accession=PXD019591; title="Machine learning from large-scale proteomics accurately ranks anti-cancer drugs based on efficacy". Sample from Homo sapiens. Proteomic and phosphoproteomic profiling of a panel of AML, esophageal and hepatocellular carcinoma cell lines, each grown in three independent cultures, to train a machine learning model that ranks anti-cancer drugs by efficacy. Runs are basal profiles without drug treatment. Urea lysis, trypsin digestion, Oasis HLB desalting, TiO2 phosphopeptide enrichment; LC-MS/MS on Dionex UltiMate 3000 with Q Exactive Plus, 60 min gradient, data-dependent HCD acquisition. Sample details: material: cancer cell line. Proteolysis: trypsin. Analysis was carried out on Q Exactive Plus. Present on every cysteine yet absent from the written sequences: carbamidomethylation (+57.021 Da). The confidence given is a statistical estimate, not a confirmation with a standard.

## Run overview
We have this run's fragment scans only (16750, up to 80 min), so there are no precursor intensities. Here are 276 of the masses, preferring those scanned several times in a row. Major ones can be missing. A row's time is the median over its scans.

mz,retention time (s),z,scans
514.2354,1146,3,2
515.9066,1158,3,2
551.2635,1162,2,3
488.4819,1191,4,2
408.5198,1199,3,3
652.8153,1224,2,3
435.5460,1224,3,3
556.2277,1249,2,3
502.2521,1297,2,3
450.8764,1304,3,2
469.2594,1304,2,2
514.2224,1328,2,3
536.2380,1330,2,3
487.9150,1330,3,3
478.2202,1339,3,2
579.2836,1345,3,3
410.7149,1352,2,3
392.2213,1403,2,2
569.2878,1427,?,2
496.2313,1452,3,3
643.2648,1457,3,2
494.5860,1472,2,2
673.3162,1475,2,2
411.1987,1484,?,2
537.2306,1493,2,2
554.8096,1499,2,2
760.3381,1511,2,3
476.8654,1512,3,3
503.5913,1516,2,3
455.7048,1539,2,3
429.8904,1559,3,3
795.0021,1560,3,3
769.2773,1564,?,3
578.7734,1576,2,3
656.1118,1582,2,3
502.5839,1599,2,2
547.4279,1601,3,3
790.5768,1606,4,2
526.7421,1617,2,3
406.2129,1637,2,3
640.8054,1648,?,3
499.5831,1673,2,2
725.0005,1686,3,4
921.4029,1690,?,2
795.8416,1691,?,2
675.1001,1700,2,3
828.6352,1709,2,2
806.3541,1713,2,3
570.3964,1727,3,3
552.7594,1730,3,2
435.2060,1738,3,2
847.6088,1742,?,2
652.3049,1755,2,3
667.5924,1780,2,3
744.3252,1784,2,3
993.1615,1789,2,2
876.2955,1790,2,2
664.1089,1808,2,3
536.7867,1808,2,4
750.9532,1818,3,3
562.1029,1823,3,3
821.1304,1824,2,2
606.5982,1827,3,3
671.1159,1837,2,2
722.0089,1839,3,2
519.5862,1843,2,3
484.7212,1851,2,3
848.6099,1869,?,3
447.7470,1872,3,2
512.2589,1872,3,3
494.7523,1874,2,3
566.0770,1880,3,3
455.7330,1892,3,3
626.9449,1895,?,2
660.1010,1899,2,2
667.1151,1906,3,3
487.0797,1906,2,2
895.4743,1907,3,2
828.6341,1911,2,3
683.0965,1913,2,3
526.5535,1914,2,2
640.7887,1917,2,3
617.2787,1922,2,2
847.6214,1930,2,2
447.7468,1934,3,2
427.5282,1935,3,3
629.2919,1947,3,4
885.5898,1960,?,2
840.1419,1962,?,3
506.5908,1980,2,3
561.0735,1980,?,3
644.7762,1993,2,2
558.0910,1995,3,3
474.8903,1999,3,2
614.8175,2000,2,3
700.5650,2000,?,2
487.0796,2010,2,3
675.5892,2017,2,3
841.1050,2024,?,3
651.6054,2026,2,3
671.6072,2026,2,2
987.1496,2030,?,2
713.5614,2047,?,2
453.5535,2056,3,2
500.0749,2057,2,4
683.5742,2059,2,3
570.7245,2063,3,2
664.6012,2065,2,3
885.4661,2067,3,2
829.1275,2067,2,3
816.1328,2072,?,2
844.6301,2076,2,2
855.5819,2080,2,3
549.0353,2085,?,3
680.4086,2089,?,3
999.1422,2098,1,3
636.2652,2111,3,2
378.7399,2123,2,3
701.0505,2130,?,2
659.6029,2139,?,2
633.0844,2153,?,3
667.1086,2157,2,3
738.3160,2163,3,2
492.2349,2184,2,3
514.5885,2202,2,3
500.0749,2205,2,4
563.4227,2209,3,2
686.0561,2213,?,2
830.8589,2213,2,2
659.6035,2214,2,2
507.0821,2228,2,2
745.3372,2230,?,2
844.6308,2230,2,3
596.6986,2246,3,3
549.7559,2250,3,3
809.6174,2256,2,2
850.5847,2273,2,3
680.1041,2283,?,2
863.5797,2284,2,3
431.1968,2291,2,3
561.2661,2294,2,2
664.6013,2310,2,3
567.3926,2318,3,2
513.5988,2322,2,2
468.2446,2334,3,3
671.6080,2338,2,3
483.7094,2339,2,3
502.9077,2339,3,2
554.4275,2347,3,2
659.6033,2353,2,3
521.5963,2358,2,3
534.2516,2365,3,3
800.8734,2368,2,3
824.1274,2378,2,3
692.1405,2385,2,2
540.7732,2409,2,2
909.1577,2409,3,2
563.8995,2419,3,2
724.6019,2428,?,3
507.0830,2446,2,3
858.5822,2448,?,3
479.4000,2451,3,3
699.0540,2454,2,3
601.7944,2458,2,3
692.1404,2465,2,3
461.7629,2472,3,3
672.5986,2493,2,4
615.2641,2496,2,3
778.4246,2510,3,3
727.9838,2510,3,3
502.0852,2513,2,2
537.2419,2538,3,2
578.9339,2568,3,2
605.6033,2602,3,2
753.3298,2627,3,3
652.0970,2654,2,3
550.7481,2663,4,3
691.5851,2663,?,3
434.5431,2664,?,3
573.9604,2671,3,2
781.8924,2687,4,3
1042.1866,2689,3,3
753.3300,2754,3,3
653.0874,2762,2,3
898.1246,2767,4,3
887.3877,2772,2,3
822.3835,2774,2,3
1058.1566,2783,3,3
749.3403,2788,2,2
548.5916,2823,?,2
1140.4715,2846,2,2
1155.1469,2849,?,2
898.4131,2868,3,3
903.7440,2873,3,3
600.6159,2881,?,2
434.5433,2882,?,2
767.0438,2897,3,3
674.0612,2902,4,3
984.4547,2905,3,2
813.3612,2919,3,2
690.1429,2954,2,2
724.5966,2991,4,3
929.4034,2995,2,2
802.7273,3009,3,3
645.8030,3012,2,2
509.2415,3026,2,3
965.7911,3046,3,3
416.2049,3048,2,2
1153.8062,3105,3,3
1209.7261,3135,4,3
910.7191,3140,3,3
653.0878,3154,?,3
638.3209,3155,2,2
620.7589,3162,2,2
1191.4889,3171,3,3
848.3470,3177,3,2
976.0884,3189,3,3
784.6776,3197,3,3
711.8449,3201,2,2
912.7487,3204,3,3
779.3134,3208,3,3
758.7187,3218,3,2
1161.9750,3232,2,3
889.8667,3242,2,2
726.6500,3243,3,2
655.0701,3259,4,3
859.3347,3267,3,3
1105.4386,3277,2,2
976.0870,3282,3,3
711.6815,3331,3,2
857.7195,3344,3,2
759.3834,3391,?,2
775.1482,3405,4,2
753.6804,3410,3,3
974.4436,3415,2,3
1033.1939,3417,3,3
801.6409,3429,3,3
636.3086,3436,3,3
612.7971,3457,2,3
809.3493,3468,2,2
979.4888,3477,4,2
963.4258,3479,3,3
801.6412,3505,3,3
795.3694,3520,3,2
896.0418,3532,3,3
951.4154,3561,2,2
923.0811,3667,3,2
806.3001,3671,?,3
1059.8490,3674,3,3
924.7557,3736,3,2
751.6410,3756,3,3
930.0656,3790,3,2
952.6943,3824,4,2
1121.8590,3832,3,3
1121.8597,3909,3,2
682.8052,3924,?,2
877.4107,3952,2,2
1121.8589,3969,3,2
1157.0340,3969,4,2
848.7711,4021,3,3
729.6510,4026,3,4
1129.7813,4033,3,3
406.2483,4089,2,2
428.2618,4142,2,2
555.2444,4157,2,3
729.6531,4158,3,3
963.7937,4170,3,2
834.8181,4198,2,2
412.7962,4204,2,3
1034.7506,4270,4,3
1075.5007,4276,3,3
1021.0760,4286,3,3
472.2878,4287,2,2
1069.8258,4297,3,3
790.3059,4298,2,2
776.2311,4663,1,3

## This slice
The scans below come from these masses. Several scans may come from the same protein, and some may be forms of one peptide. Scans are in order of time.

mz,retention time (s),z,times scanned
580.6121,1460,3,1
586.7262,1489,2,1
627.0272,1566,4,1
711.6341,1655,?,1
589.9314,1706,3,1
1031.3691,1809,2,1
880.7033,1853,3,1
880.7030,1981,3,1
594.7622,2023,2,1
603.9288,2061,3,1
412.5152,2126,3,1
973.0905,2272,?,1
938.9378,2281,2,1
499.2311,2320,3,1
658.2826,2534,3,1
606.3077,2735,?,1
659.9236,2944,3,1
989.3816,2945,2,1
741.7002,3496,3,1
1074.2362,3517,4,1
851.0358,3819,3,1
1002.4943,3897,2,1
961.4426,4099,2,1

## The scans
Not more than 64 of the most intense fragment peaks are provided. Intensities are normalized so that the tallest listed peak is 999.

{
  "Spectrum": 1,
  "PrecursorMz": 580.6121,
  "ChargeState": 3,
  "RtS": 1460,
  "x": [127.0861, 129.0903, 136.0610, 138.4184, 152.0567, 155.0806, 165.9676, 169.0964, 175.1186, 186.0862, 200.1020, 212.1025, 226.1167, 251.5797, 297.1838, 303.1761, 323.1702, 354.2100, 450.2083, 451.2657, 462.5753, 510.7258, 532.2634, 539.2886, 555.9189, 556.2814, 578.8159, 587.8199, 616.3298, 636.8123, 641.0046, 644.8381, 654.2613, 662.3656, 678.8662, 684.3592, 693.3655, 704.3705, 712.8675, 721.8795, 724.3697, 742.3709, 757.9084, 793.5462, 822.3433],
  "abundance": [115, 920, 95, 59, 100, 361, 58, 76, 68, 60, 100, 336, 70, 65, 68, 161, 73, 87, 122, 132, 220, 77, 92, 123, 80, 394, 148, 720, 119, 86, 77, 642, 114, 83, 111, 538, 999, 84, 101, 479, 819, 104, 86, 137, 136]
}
Marked peaks:
175.1186 → y1 +R
303.1761 → y2 +Q
654.2613 → y5 +PSS[Phospho]
822.3433 → y7 +PA
636.8123 → y11^2
200.1020 → b3 +AGA
556.2814 → y5-98
724.3697 → y7-98
539.2886 → y10-98^2
587.8199 → y11-98^2
616.3298 → y12-98^2
644.8381 → y13-98^2
693.3655 → y14-98^2
721.8795 → y15-98^2
450.2083 → b7-18
127.0861 → GP-28 internal
155.0806 → GP internal
169.0964 → PA internal
186.0862 → GAG internal
212.1025 → GPG internal
226.1167 → PQ internal
323.1702 → PPQ internal
354.2100 → PQK internal
451.2657 → PPQK internal
Hits: {"AGAGPGGPPQKPAPSS[Phospho]QR": "60%", "AGAGPGGPPQKPAPS[Phospho]SQR": "40%"}

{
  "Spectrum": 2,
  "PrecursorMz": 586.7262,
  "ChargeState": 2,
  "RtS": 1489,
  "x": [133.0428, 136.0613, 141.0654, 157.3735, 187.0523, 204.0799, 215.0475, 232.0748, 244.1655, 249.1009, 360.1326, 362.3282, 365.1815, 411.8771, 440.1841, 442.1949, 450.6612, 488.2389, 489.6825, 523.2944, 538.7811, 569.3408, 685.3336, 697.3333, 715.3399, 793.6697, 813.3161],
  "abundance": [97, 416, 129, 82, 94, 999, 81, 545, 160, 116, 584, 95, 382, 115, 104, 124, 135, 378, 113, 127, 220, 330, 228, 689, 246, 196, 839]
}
Marked peaks:
244.1655 → y2 +PK
813.3161 → y7
232.0748 → b2 +CA
360.1326 → b3 +Q
715.3399 → y7-98
133.0428 → a1
204.0799 → a2
Hits: {"CAQPMSSS[Phospho]PK": "25%", "CAQPMS[Phospho]SSPK": "10%", "CAQPMSS[Phospho]SPK": "10%"}

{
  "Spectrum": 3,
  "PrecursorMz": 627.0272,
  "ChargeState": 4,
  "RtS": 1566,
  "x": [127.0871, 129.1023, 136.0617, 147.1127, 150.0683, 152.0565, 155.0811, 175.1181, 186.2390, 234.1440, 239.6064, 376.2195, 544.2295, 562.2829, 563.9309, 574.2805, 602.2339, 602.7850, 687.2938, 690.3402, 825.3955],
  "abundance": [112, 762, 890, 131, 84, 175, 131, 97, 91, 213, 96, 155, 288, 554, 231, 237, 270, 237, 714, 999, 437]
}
Marked peaks:
147.1127 → y1 +K
234.1440 → y2 +S
376.2195 → y4 +AA
562.2829 → y6 +GE
690.3402 → y8 +GA
687.2938 → b7
129.1023 → y1-18
825.3955 → y18-98^2
Hits: {"KDEGEGAAGAGDHKDPS[Phospho]LGAGEAASK": "90%"}

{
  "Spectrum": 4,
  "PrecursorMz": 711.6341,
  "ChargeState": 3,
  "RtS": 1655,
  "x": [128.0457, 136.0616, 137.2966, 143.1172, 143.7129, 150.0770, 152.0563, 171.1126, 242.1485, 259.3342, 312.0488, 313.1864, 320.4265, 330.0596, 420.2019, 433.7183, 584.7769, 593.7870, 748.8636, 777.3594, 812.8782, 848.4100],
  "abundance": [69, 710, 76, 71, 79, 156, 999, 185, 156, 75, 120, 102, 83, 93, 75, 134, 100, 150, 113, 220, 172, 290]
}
Marked peaks:
433.7183 → y7^2
171.1126 → b2 +VA
242.1485 → b3 +A
313.1864 → b4 +A
593.7870 → y11-98^2
848.4100 → b11-98
143.1172 → a2
Hits: {"VAAAAGSGPS[Phospho]PPGS[Phospho]PGHDRER": "70%", "VAAAAGS[Phospho]GPSPPGS[Phospho]PGHDRER": "15%"}

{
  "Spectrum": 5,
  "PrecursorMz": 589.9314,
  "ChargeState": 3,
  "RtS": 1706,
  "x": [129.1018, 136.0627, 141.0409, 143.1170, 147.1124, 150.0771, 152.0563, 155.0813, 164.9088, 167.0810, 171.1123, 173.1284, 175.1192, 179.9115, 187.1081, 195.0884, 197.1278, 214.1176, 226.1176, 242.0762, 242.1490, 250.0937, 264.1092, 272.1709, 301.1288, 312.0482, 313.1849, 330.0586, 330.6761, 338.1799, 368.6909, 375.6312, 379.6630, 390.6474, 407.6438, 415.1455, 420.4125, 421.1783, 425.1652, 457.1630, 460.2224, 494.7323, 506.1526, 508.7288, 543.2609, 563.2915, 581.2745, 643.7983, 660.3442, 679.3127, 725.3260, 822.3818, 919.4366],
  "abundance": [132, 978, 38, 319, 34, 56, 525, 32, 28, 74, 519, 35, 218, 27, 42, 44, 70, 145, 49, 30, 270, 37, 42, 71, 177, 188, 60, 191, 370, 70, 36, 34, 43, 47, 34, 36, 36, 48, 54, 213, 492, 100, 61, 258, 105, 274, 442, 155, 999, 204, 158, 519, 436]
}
Marked peaks:
175.1192 → y1 +R
581.2745 → y5
725.3260 → y7 +GS
822.3818 → y8 +P
919.4366 → y9 +P
460.2224 → y9^2
171.1123 → b2 +VA
242.1490 → b3 +A
313.1849 → b4 +A
494.7323 → y10-98^2
543.2609 → y11-98^2
643.7983 → y14-98^2
679.3127 → y15-98^2
143.1170 → a2
155.0813 → GP internal
195.0884 → GH internal
214.1176 → AAA internal
Hits: {"VAAAAGSGPS[Phospho]PPGSPGHDR": "95%"}

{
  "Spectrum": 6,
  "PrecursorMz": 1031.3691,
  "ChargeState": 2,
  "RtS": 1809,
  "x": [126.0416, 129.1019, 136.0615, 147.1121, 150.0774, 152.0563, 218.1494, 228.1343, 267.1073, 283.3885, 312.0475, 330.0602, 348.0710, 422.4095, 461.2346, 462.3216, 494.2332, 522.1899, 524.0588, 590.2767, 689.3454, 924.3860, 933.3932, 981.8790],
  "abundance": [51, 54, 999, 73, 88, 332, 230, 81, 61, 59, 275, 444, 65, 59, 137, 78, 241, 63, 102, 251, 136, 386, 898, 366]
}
Marked peaks:
147.1121 → y1 +K
218.1494 → y2 +A
461.2346 → y4 +NE
590.2767 → y5 +E
689.3454 → y6 +V
228.1343 → b2 +VQ
494.2332 → b4 +EH
129.1019 → y1-18
Hits: {"VQEHEDS[Phospho]GDS[Phospho]EVENEAK": "90%"}

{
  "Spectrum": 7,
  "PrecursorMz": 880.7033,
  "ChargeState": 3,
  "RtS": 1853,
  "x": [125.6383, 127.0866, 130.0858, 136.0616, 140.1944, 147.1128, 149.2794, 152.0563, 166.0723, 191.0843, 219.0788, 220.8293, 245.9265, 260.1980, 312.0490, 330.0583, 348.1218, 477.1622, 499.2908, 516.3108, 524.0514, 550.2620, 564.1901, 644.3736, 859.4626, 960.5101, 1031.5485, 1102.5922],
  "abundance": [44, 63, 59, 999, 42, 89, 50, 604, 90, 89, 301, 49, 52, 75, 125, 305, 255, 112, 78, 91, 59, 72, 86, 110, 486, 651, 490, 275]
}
Marked peaks:
147.1128 → y1 +K
260.1980 → y2 +L
516.3108 → y4 +QQ
644.3736 → y5 +Q
859.4626 → y7 +SQ
960.5101 → y8 +T
1031.5485 → y9 +A
1102.5922 → y10 +A
219.0788 → b2 +M[Oxidation]A
348.1218 → b3 +E
477.1622 → b4 +E
564.1901 → b5 +S
130.0858 → y1-17
499.2908 → y4-17
191.0843 → a2
Hits: {"M[Oxidation]AEESSSSSSSSS[Phospho]PTAATSQQQQLK": "40%", "M[Oxidation]AEESSSSSSSS[Phospho]SPTAATSQQQQLK": "10%", "M[Oxidation]AEESSS[Phospho]SSSSSSPTAATSQQQQLK": "5%", "M[Oxidation]AEESSSSSSS[Phospho]SSPTAATSQQQQLK": "5%"}

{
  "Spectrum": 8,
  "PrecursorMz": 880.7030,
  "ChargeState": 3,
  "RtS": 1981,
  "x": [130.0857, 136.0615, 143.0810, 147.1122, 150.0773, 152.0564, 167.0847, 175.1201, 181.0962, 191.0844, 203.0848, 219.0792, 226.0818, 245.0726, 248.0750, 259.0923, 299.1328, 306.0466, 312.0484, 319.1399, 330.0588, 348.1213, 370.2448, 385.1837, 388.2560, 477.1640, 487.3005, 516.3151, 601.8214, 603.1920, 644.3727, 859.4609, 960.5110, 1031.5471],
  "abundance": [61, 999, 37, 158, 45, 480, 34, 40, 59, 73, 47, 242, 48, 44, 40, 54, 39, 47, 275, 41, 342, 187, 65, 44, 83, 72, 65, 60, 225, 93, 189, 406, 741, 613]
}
Marked peaks:
147.1122 → y1 +K
388.2560 → y3 +QL
516.3151 → y4 +Q
644.3727 → y5 +Q
859.4609 → y7 +SQ
960.5110 → y8 +T
1031.5471 → y9 +A
219.0792 → b2 +M[Oxidation]A
348.1213 → b3 +E
477.1640 → b4 +E
130.0857 → y1-17
370.2448 → y3-18
191.0844 → a2
143.0810 → AA internal
259.0923 → EE internal
385.1837 → QQQ internal
Hits: {"M[Oxidation]AEESSSSSSSSS[Phospho]PTAATSQQQQLK": "35%", "M[Oxidation]AEESSSSSSSS[Phospho]SPTAATSQQQQLK": "10%", "M[Oxidation]AEESS[Phospho]SSSSSSSPTAATSQQQQLK": "5%", "M[Oxidation]AEESSS[Phospho]SSSSSSPTAATSQQQQLK": "5%"}

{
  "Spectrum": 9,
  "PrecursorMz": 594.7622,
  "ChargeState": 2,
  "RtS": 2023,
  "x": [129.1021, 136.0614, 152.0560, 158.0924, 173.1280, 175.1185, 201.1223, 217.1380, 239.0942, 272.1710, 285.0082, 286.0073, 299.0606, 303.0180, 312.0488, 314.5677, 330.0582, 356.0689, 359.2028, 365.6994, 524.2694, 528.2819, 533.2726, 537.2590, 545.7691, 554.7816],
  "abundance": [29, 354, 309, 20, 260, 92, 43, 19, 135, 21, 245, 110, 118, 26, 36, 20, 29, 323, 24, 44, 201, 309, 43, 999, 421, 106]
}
Marked peaks: none made
Hits: none found

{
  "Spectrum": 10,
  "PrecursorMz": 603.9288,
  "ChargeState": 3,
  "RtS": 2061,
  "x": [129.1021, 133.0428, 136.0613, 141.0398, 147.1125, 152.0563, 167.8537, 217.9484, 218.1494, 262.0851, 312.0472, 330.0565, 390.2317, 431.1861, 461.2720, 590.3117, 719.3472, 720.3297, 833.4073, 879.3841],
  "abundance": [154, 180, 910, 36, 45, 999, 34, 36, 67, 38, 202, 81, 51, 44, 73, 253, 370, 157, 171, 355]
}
Marked peaks:
147.1125 → y1 +K
218.1494 → y2 +A
390.2317 → y4 +TA
461.2720 → y5 +A
590.3117 → y6 +E
719.3472 → y7 +E
879.3841 → y8 +C
129.1021 → y1-18
431.1861 → y8-18^2
720.3297 → b8-98
833.4073 → b9-98
133.0428 → C(cam) immonium
Hits: {"KYSAS[Phospho]SGGLCEEATAAK": "35%", "KYSASS[Phospho]GGLCEEATAAK": "35%", "KYS[Phospho]ASSGGLCEEATAAK": "30%"}

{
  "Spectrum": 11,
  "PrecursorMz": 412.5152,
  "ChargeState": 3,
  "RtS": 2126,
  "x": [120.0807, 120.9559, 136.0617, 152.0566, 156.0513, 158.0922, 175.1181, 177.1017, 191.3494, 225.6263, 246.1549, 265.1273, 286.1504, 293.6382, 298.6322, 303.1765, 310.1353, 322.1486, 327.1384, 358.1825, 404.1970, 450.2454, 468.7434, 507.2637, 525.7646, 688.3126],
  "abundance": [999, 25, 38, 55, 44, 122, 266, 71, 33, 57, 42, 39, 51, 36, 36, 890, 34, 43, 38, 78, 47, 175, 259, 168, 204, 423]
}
Marked peaks:
175.1181 → y1 +R
246.1549 → y2 +A
303.1765 → y3 +G
450.2454 → y4 +F
225.6263 → y4^2
507.2637 → y5 +G
358.1825 → b3 +SNR
158.0922 → y1-17
286.1504 → y3-17
468.7434 → y9-98^2
525.7646 → y10-98^2
688.3126 → b7-98
120.0807 → F immonium
Hits: {"SNRFS[Phospho]GGFGAR": "99%"}

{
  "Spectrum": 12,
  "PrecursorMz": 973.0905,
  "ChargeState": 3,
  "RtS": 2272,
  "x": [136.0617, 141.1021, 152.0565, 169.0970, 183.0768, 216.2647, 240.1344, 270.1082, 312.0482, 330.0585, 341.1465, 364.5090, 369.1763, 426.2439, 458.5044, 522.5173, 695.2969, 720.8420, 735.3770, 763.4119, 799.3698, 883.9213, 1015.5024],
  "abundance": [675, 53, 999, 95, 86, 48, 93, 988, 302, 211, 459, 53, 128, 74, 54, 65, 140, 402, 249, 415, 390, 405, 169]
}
Marked peaks:
426.2439 → y4
799.3698 → y7 +PEM[Oxidation]
720.8420 → y13^2
883.9213 → y16^2 +PTQ
735.3770 → y7-64
183.0768 → b2-98
270.1082 → b3-98
341.1465 → b4-98
141.1021 → AP-28 internal
169.0970 → AP internal
240.1344 → APA internal
369.1763 → PAAE internal
Hits: {"[Acetyl]-S[Phospho]ASAPAAEGEGTPTQPASEKEPEM[Oxidation]PGPR": "45%", "[Acetyl]-SAS[Phospho]APAAEGEGTPTQPASEKEPEM[Oxidation]PGPR": "25%", "[Acetyl]-SASAPAAEGEGT[Phospho]PTQPASEKEPEM[Oxidation]PGPR": "15%"}

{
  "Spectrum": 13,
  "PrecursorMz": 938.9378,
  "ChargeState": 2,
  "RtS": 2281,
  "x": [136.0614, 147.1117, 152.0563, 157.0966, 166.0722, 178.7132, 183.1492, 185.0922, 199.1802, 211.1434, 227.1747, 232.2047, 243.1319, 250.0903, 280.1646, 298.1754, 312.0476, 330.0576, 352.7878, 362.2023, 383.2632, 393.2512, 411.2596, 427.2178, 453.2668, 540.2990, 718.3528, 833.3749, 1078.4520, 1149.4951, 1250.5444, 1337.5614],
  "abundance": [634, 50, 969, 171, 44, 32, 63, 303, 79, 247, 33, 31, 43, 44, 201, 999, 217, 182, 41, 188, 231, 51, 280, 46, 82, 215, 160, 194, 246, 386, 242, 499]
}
Marked peaks:
147.1117 → y1 +K
362.2023 → y3 +SQ
718.3528 → y6 +NNQ
833.3749 → y7 +D
1078.4520 → y9 +NM
1149.4951 → y10 +A
1250.5444 → y11 +T
1337.5614 → y12 +S
185.0922 → b2 +SP
298.1754 → b3 +L
411.2596 → b4 +I
540.2990 → b5 +E
280.1646 → b3-18
393.2512 → b4-18
157.0966 → a2
383.2632 → a4
183.1492 → PL-28 internal
199.1802 → LI-28 internal
211.1434 → PL internal
227.1747 → LI internal
243.1319 → IE internal
453.2668 → PLIE internal
Hits: {"SPLIESTANMDNNQSQK": "99%"}

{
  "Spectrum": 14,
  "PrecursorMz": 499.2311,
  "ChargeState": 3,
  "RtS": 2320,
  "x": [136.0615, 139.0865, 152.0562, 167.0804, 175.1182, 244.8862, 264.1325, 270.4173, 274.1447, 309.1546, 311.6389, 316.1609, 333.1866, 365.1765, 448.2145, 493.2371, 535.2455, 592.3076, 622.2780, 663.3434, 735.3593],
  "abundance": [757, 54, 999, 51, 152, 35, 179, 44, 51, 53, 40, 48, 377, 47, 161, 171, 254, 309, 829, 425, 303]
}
Marked peaks:
175.1182 → y1 +R
333.1866 → y3 +SA
448.2145 → y4 +D
535.2455 → y5 +S
622.2780 → y6 +S
311.6389 → y6^2
735.3593 → y7 +I
316.1609 → y3-17
167.0804 → b2-98
264.1325 → b3-98
365.1765 → b4-98
592.3076 → b6-98
663.3434 → b7-98
Hits: {"S[Phospho]PPTQVAISSDSAR": "98%"}

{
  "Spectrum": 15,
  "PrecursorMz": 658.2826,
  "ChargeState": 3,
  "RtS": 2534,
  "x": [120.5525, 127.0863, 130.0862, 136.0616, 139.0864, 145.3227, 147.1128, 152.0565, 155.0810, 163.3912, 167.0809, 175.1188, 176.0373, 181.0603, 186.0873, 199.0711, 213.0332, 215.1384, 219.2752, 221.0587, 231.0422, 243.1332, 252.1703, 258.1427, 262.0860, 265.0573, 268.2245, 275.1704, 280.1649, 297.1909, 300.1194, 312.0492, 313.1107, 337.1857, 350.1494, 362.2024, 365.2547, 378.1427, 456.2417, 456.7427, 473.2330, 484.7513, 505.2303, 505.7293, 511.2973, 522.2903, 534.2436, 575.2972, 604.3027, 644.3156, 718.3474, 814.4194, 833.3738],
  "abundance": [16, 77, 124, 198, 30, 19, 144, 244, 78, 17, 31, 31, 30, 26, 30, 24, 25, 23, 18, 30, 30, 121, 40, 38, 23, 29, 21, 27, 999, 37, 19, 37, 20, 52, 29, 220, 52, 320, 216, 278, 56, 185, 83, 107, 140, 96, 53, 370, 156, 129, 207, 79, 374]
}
Relative to scan 13, the neutral mass is about 95.96 Da heavier. The peaks in common include that scan's y1, y3, y6 and y7.
Marked peaks:
147.1128 → y1 +K
275.1704 → y2 +Q
362.2024 → y3 +S
604.3027 → y5 +NQ
718.3474 → y6 +N
833.3738 → y7 +D
265.0573 → b2 +S[Phospho]P
378.1427 → b3 +L
130.0862 → y1-17
258.1427 → y2-17
473.2330 → y4-17
167.0809 → b2-98
280.1649 → b3-98
522.2903 → b5-98
350.1494 → a3
186.0873 → AN internal
215.1384 → IE-28 internal
243.1332 → IE internal
262.0860 → NM[Oxidation] internal
Hits: {"S[Phospho]PLIESTANM[Oxidation]DNNQSQK": "99%"}

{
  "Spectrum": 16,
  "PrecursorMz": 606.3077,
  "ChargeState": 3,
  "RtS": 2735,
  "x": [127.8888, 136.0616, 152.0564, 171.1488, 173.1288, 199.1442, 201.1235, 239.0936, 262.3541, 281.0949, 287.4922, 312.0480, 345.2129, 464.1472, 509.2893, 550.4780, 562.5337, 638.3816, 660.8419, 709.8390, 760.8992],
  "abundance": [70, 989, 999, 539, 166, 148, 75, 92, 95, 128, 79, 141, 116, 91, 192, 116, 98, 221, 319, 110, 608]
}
Marked peaks:
345.2129 → y3 +PTK
709.8390 → y12^2
199.1442 → b2 +VV
638.3816 → y6-98
509.2893 → y9-98^2
660.8419 → y12-98^2
760.8992 → y14-98^2
171.1488 → a2
173.1288 → SI-28 internal
201.1235 → SI internal
Hits: {"VVSISSEHLEPIT[Phospho]PTK": "85%"}

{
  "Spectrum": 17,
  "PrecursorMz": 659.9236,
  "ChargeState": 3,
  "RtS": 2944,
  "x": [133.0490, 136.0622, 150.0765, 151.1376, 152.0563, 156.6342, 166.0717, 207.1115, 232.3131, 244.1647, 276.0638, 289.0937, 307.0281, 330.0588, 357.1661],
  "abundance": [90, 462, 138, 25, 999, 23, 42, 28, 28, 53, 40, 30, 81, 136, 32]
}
Marked peaks:
244.1647 → y2 +PK
276.0638 → b2 +DC
Hits: {"DCLCQLCAQPM[Oxidation]SSS[Phospho]PK": "40%", "DCLCQLCAQPM[Oxidation]SS[Phospho]SPK": "10%", "DCLCQLCAQPM[Oxidation]S[Phospho]SSPK": "10%"}

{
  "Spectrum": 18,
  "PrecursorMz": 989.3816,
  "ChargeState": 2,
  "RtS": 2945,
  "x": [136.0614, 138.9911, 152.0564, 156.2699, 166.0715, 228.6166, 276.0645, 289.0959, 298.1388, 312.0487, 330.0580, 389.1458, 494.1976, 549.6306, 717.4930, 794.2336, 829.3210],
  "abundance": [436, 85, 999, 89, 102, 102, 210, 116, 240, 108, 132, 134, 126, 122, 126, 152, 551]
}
Marked peaks:
829.3210 → y7
276.0645 → b2 +DC
389.1458 → b3 +L
Hits: {"DCLCQLCAQPM[Oxidation]SSS[Phospho]PK": "35%", "DCLCQLCAQPM[Oxidation]SS[Phospho]SPK": "15%", "DCLCQLCAQPM[Oxidation]S[Phospho]SSPK": "10%"}

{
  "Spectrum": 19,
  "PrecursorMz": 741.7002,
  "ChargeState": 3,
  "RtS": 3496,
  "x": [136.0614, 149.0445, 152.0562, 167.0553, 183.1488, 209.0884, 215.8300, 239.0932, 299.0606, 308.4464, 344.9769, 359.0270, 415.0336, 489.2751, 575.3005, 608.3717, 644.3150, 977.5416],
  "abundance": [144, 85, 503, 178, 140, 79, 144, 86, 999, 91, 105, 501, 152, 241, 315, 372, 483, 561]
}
Marked peaks:
608.3717 → y6
977.5416 → y10
489.2751 → y10^2
Hits: {"S[Phospho]PQTPSQMVPLPSANPPGPLK": "35%", "SPQT[Phospho]PSQMVPLPSANPPGPLK": "15%", "SPQTPS[Phospho]QMVPLPSANPPGPLK": "5%"}

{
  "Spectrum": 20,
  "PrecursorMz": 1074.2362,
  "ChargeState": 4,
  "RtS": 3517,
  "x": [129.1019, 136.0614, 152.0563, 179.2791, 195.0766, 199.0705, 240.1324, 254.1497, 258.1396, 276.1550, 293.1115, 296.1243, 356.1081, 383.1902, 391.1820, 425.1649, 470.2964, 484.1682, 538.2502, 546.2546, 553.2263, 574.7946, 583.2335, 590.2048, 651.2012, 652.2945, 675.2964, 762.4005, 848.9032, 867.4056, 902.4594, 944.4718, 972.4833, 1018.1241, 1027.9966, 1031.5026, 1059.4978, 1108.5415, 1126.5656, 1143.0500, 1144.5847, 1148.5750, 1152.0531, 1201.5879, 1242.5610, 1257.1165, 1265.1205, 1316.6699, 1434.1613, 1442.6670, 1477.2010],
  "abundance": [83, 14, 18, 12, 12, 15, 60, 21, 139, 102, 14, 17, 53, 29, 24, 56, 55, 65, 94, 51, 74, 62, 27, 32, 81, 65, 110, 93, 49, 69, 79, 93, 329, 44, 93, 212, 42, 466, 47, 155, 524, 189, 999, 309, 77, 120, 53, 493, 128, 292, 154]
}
Marked peaks:
276.1550 → y2 +EK
391.1820 → y3 +D
538.2502 → y4 +F
867.4056 → y7 +TEV
1148.5750 → y10 +PLA
574.7946 → y10^2
1316.6699 → y12 +PA
972.4833 → y18^2
1108.5415 → y21^2 +GSQ
1152.0531 → y22^2 +S
1201.5879 → y23^2 +V
1018.1241 → y28^3
1242.5610 → b10
129.1019 → y1-18
1027.9966 → y19-17^2
1143.0500 → y22-18^2
254.1497 → b3-98
383.1902 → b4-98
546.2546 → b5-98
675.2964 → b6-98
902.4594 → b8-98
1031.5026 → b9-98
1144.5847 → b10-98
293.1115 → EY internal
470.2964 → KVEL internal
651.2012 → PS[Phospho]EEQ internal
Hits: {"LS[Phospho]AEYEKVELPS[Phospho]EEQVSGSQGPSEEKPAPLATEVFDEK": "85%"}

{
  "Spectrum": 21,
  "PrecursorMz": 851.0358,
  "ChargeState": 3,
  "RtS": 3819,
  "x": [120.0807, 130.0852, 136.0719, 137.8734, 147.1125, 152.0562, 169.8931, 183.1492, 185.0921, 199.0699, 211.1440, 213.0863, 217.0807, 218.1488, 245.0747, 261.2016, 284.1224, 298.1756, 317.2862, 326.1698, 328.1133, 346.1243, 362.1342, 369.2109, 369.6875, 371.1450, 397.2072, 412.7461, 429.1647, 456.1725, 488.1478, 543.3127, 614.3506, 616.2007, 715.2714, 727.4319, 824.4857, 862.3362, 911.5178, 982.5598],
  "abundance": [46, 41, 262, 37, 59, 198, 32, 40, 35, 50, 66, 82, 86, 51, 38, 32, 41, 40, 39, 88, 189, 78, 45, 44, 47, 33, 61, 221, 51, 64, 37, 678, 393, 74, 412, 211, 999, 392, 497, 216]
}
Marked peaks:
147.1125 → y1 +K
218.1488 → y2 +A
543.3127 → y5 +PDL
614.3506 → y6 +A
727.4319 → y7 +L
824.4857 → y8 +P
412.7461 → y8^2
911.5178 → y9 +S
982.5598 → y10 +A
130.0852 → y1-17
456.1725 → b5-98
616.2007 → b6-98
715.2714 → b7-98
862.3362 → b8-98
183.1492 → PL-28 internal
185.0921 → SP internal
199.0699 → TD-18 internal
211.1440 → PL internal
213.0863 → PD internal
217.0807 → TD internal
245.0747 → DE internal
284.1224 → APD internal
298.1756 → SPL internal
326.1698 → PDL internal
328.1133 → TDE-18 internal
346.1243 → TDE internal
369.2109 → ASPL internal
397.2072 → LAPD internal
120.0807 → F immonium
Hits: {"AGS[Phospho]EECVFYTDETASPLAPDLAK": "95%"}

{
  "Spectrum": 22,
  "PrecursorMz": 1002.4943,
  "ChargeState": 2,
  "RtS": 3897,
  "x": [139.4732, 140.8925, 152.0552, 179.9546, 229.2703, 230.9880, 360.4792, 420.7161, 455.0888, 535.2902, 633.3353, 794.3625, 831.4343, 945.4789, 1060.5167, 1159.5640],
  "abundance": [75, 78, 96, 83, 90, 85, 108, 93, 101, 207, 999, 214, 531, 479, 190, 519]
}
Marked peaks:
633.3353 → y6
831.4343 → y8 +PT
945.4789 → y9 +N
1060.5167 → y10 +D
1159.5640 → y11 +V
Hits: {"VPS[Phospho]PSALLVDNPTPFGNAK": "70%", "VPSPS[Phospho]ALLVDNPTPFGNAK": "20%"}

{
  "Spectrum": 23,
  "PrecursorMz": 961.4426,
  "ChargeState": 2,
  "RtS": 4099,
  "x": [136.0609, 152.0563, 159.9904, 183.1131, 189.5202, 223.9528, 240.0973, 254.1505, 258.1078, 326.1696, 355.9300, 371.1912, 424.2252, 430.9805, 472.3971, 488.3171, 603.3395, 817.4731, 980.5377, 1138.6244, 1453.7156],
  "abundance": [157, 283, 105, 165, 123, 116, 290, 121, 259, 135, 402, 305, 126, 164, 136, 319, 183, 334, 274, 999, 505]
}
Marked peaks:
488.3171 → y4
603.3395 → y5 +D
817.4731 → y7 +TL
980.5377 → y8 +Y
1453.7156 → y13
258.1078 → b3-98
371.1912 → b4-98
Hits: {"TS[Phospho]SIADEGTYTLDSILR": "45%", "T[Phospho]SSIADEGTYTLDSILR": "20%", "TSS[Phospho]IADEGTYTLDSILR": "20%"}

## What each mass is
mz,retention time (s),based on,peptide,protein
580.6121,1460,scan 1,AGAGPGGPPQKPAPSS[Phospho]QR (site uncertain),UTP18
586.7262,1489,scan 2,CAQPMSSS[Phospho]PK (only a guess),"ABLIM1, if the peptide is right"
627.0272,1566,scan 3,KDEGEGAAGAGDHKDPS[Phospho]LGAGEAASK,AKAP12
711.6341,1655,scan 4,VAAAAGSGPS[Phospho]PPGS[Phospho]PGHDRER (site uncertain),PI4K2A
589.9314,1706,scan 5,VAAAAGSGPS[Phospho]PPGSPGHDR,PI4K2A
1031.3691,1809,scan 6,VQEHEDS[Phospho]GDS[Phospho]EVENEAK,UTP18
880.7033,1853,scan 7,M[Oxidation]AEESSSSSSSSS[Phospho]PTAATSQQQQLK (only a guess),"CUL4B, if the peptide is right"
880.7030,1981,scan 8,M[Oxidation]AEESSSSSSSSS[Phospho]PTAATSQQQQLK (only a guess),"CUL4B, if the peptide is right"
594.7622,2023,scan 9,not assigned,-
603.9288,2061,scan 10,KYSAS[Phospho]SGGLCEEATAAK (site uncertain),MED13
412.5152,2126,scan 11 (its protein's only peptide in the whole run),SNRFS[Phospho]GGFGAR,DDX3Y (rests on one peptide)
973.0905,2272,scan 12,[Acetyl]-S[Phospho]ASAPAAEGEGTPTQPASEKEPEM[Oxidation]PGPR (site uncertain),DEK
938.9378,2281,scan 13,SPLIESTANMDNNQSQK,PPP1R12A
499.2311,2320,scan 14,S[Phospho]PPTQVAISSDSAR,CCDC9B
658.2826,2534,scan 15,S[Phospho]PLIESTANM[Oxidation]DNNQSQK,PPP1R12A
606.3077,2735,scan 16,VVSISSEHLEPIT[Phospho]PTK,SUPT5H
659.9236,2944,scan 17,DCLCQLCAQPM[Oxidation]SSS[Phospho]PK (only a guess),"ABLIM1, if the peptide is right"
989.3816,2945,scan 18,DCLCQLCAQPM[Oxidation]SSS[Phospho]PK (only a guess),"ABLIM1, if the peptide is right"
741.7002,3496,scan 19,S[Phospho]PQTPSQMVPLPSANPPGPLK (only a guess),"BCL9L, if the peptide is right"
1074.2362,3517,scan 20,LS[Phospho]AEYEKVELPS[Phospho]EEQVSGSQGPSEEKPAPLATEVFDEK,AKAP12
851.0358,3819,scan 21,AGS[Phospho]EECVFYTDETASPLAPDLAK,MTSS2
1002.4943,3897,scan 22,VPS[Phospho]PSALLVDNPTPFGNAK (site uncertain),SH3BP4
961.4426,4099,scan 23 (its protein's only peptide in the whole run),TS[Phospho]SIADEGTYTLDSILR (site uncertain),MYO5A (rests on one peptide)

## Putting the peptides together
- Scans 1 and 6: 2 peptides of U3 small nucleolar RNA-associated protein 18 homolog (UTP18, Q9Y5J1). These scans cover residues 31-48 and 115-131 of its 556 residues.
- Scans 3 and 20: 2 peptides of A-kinase anchor protein 12 (AKAP12, Q02952). These scans cover residues 203-228 and 370-407 of its 1782 residues.
- Scans 4 and 5: 2 peptides of Phosphatidylinositol 4-kinase type 2-alpha (PI4K2A, Q9BTU6). These scans cover residues 38-58 of its 479 residues.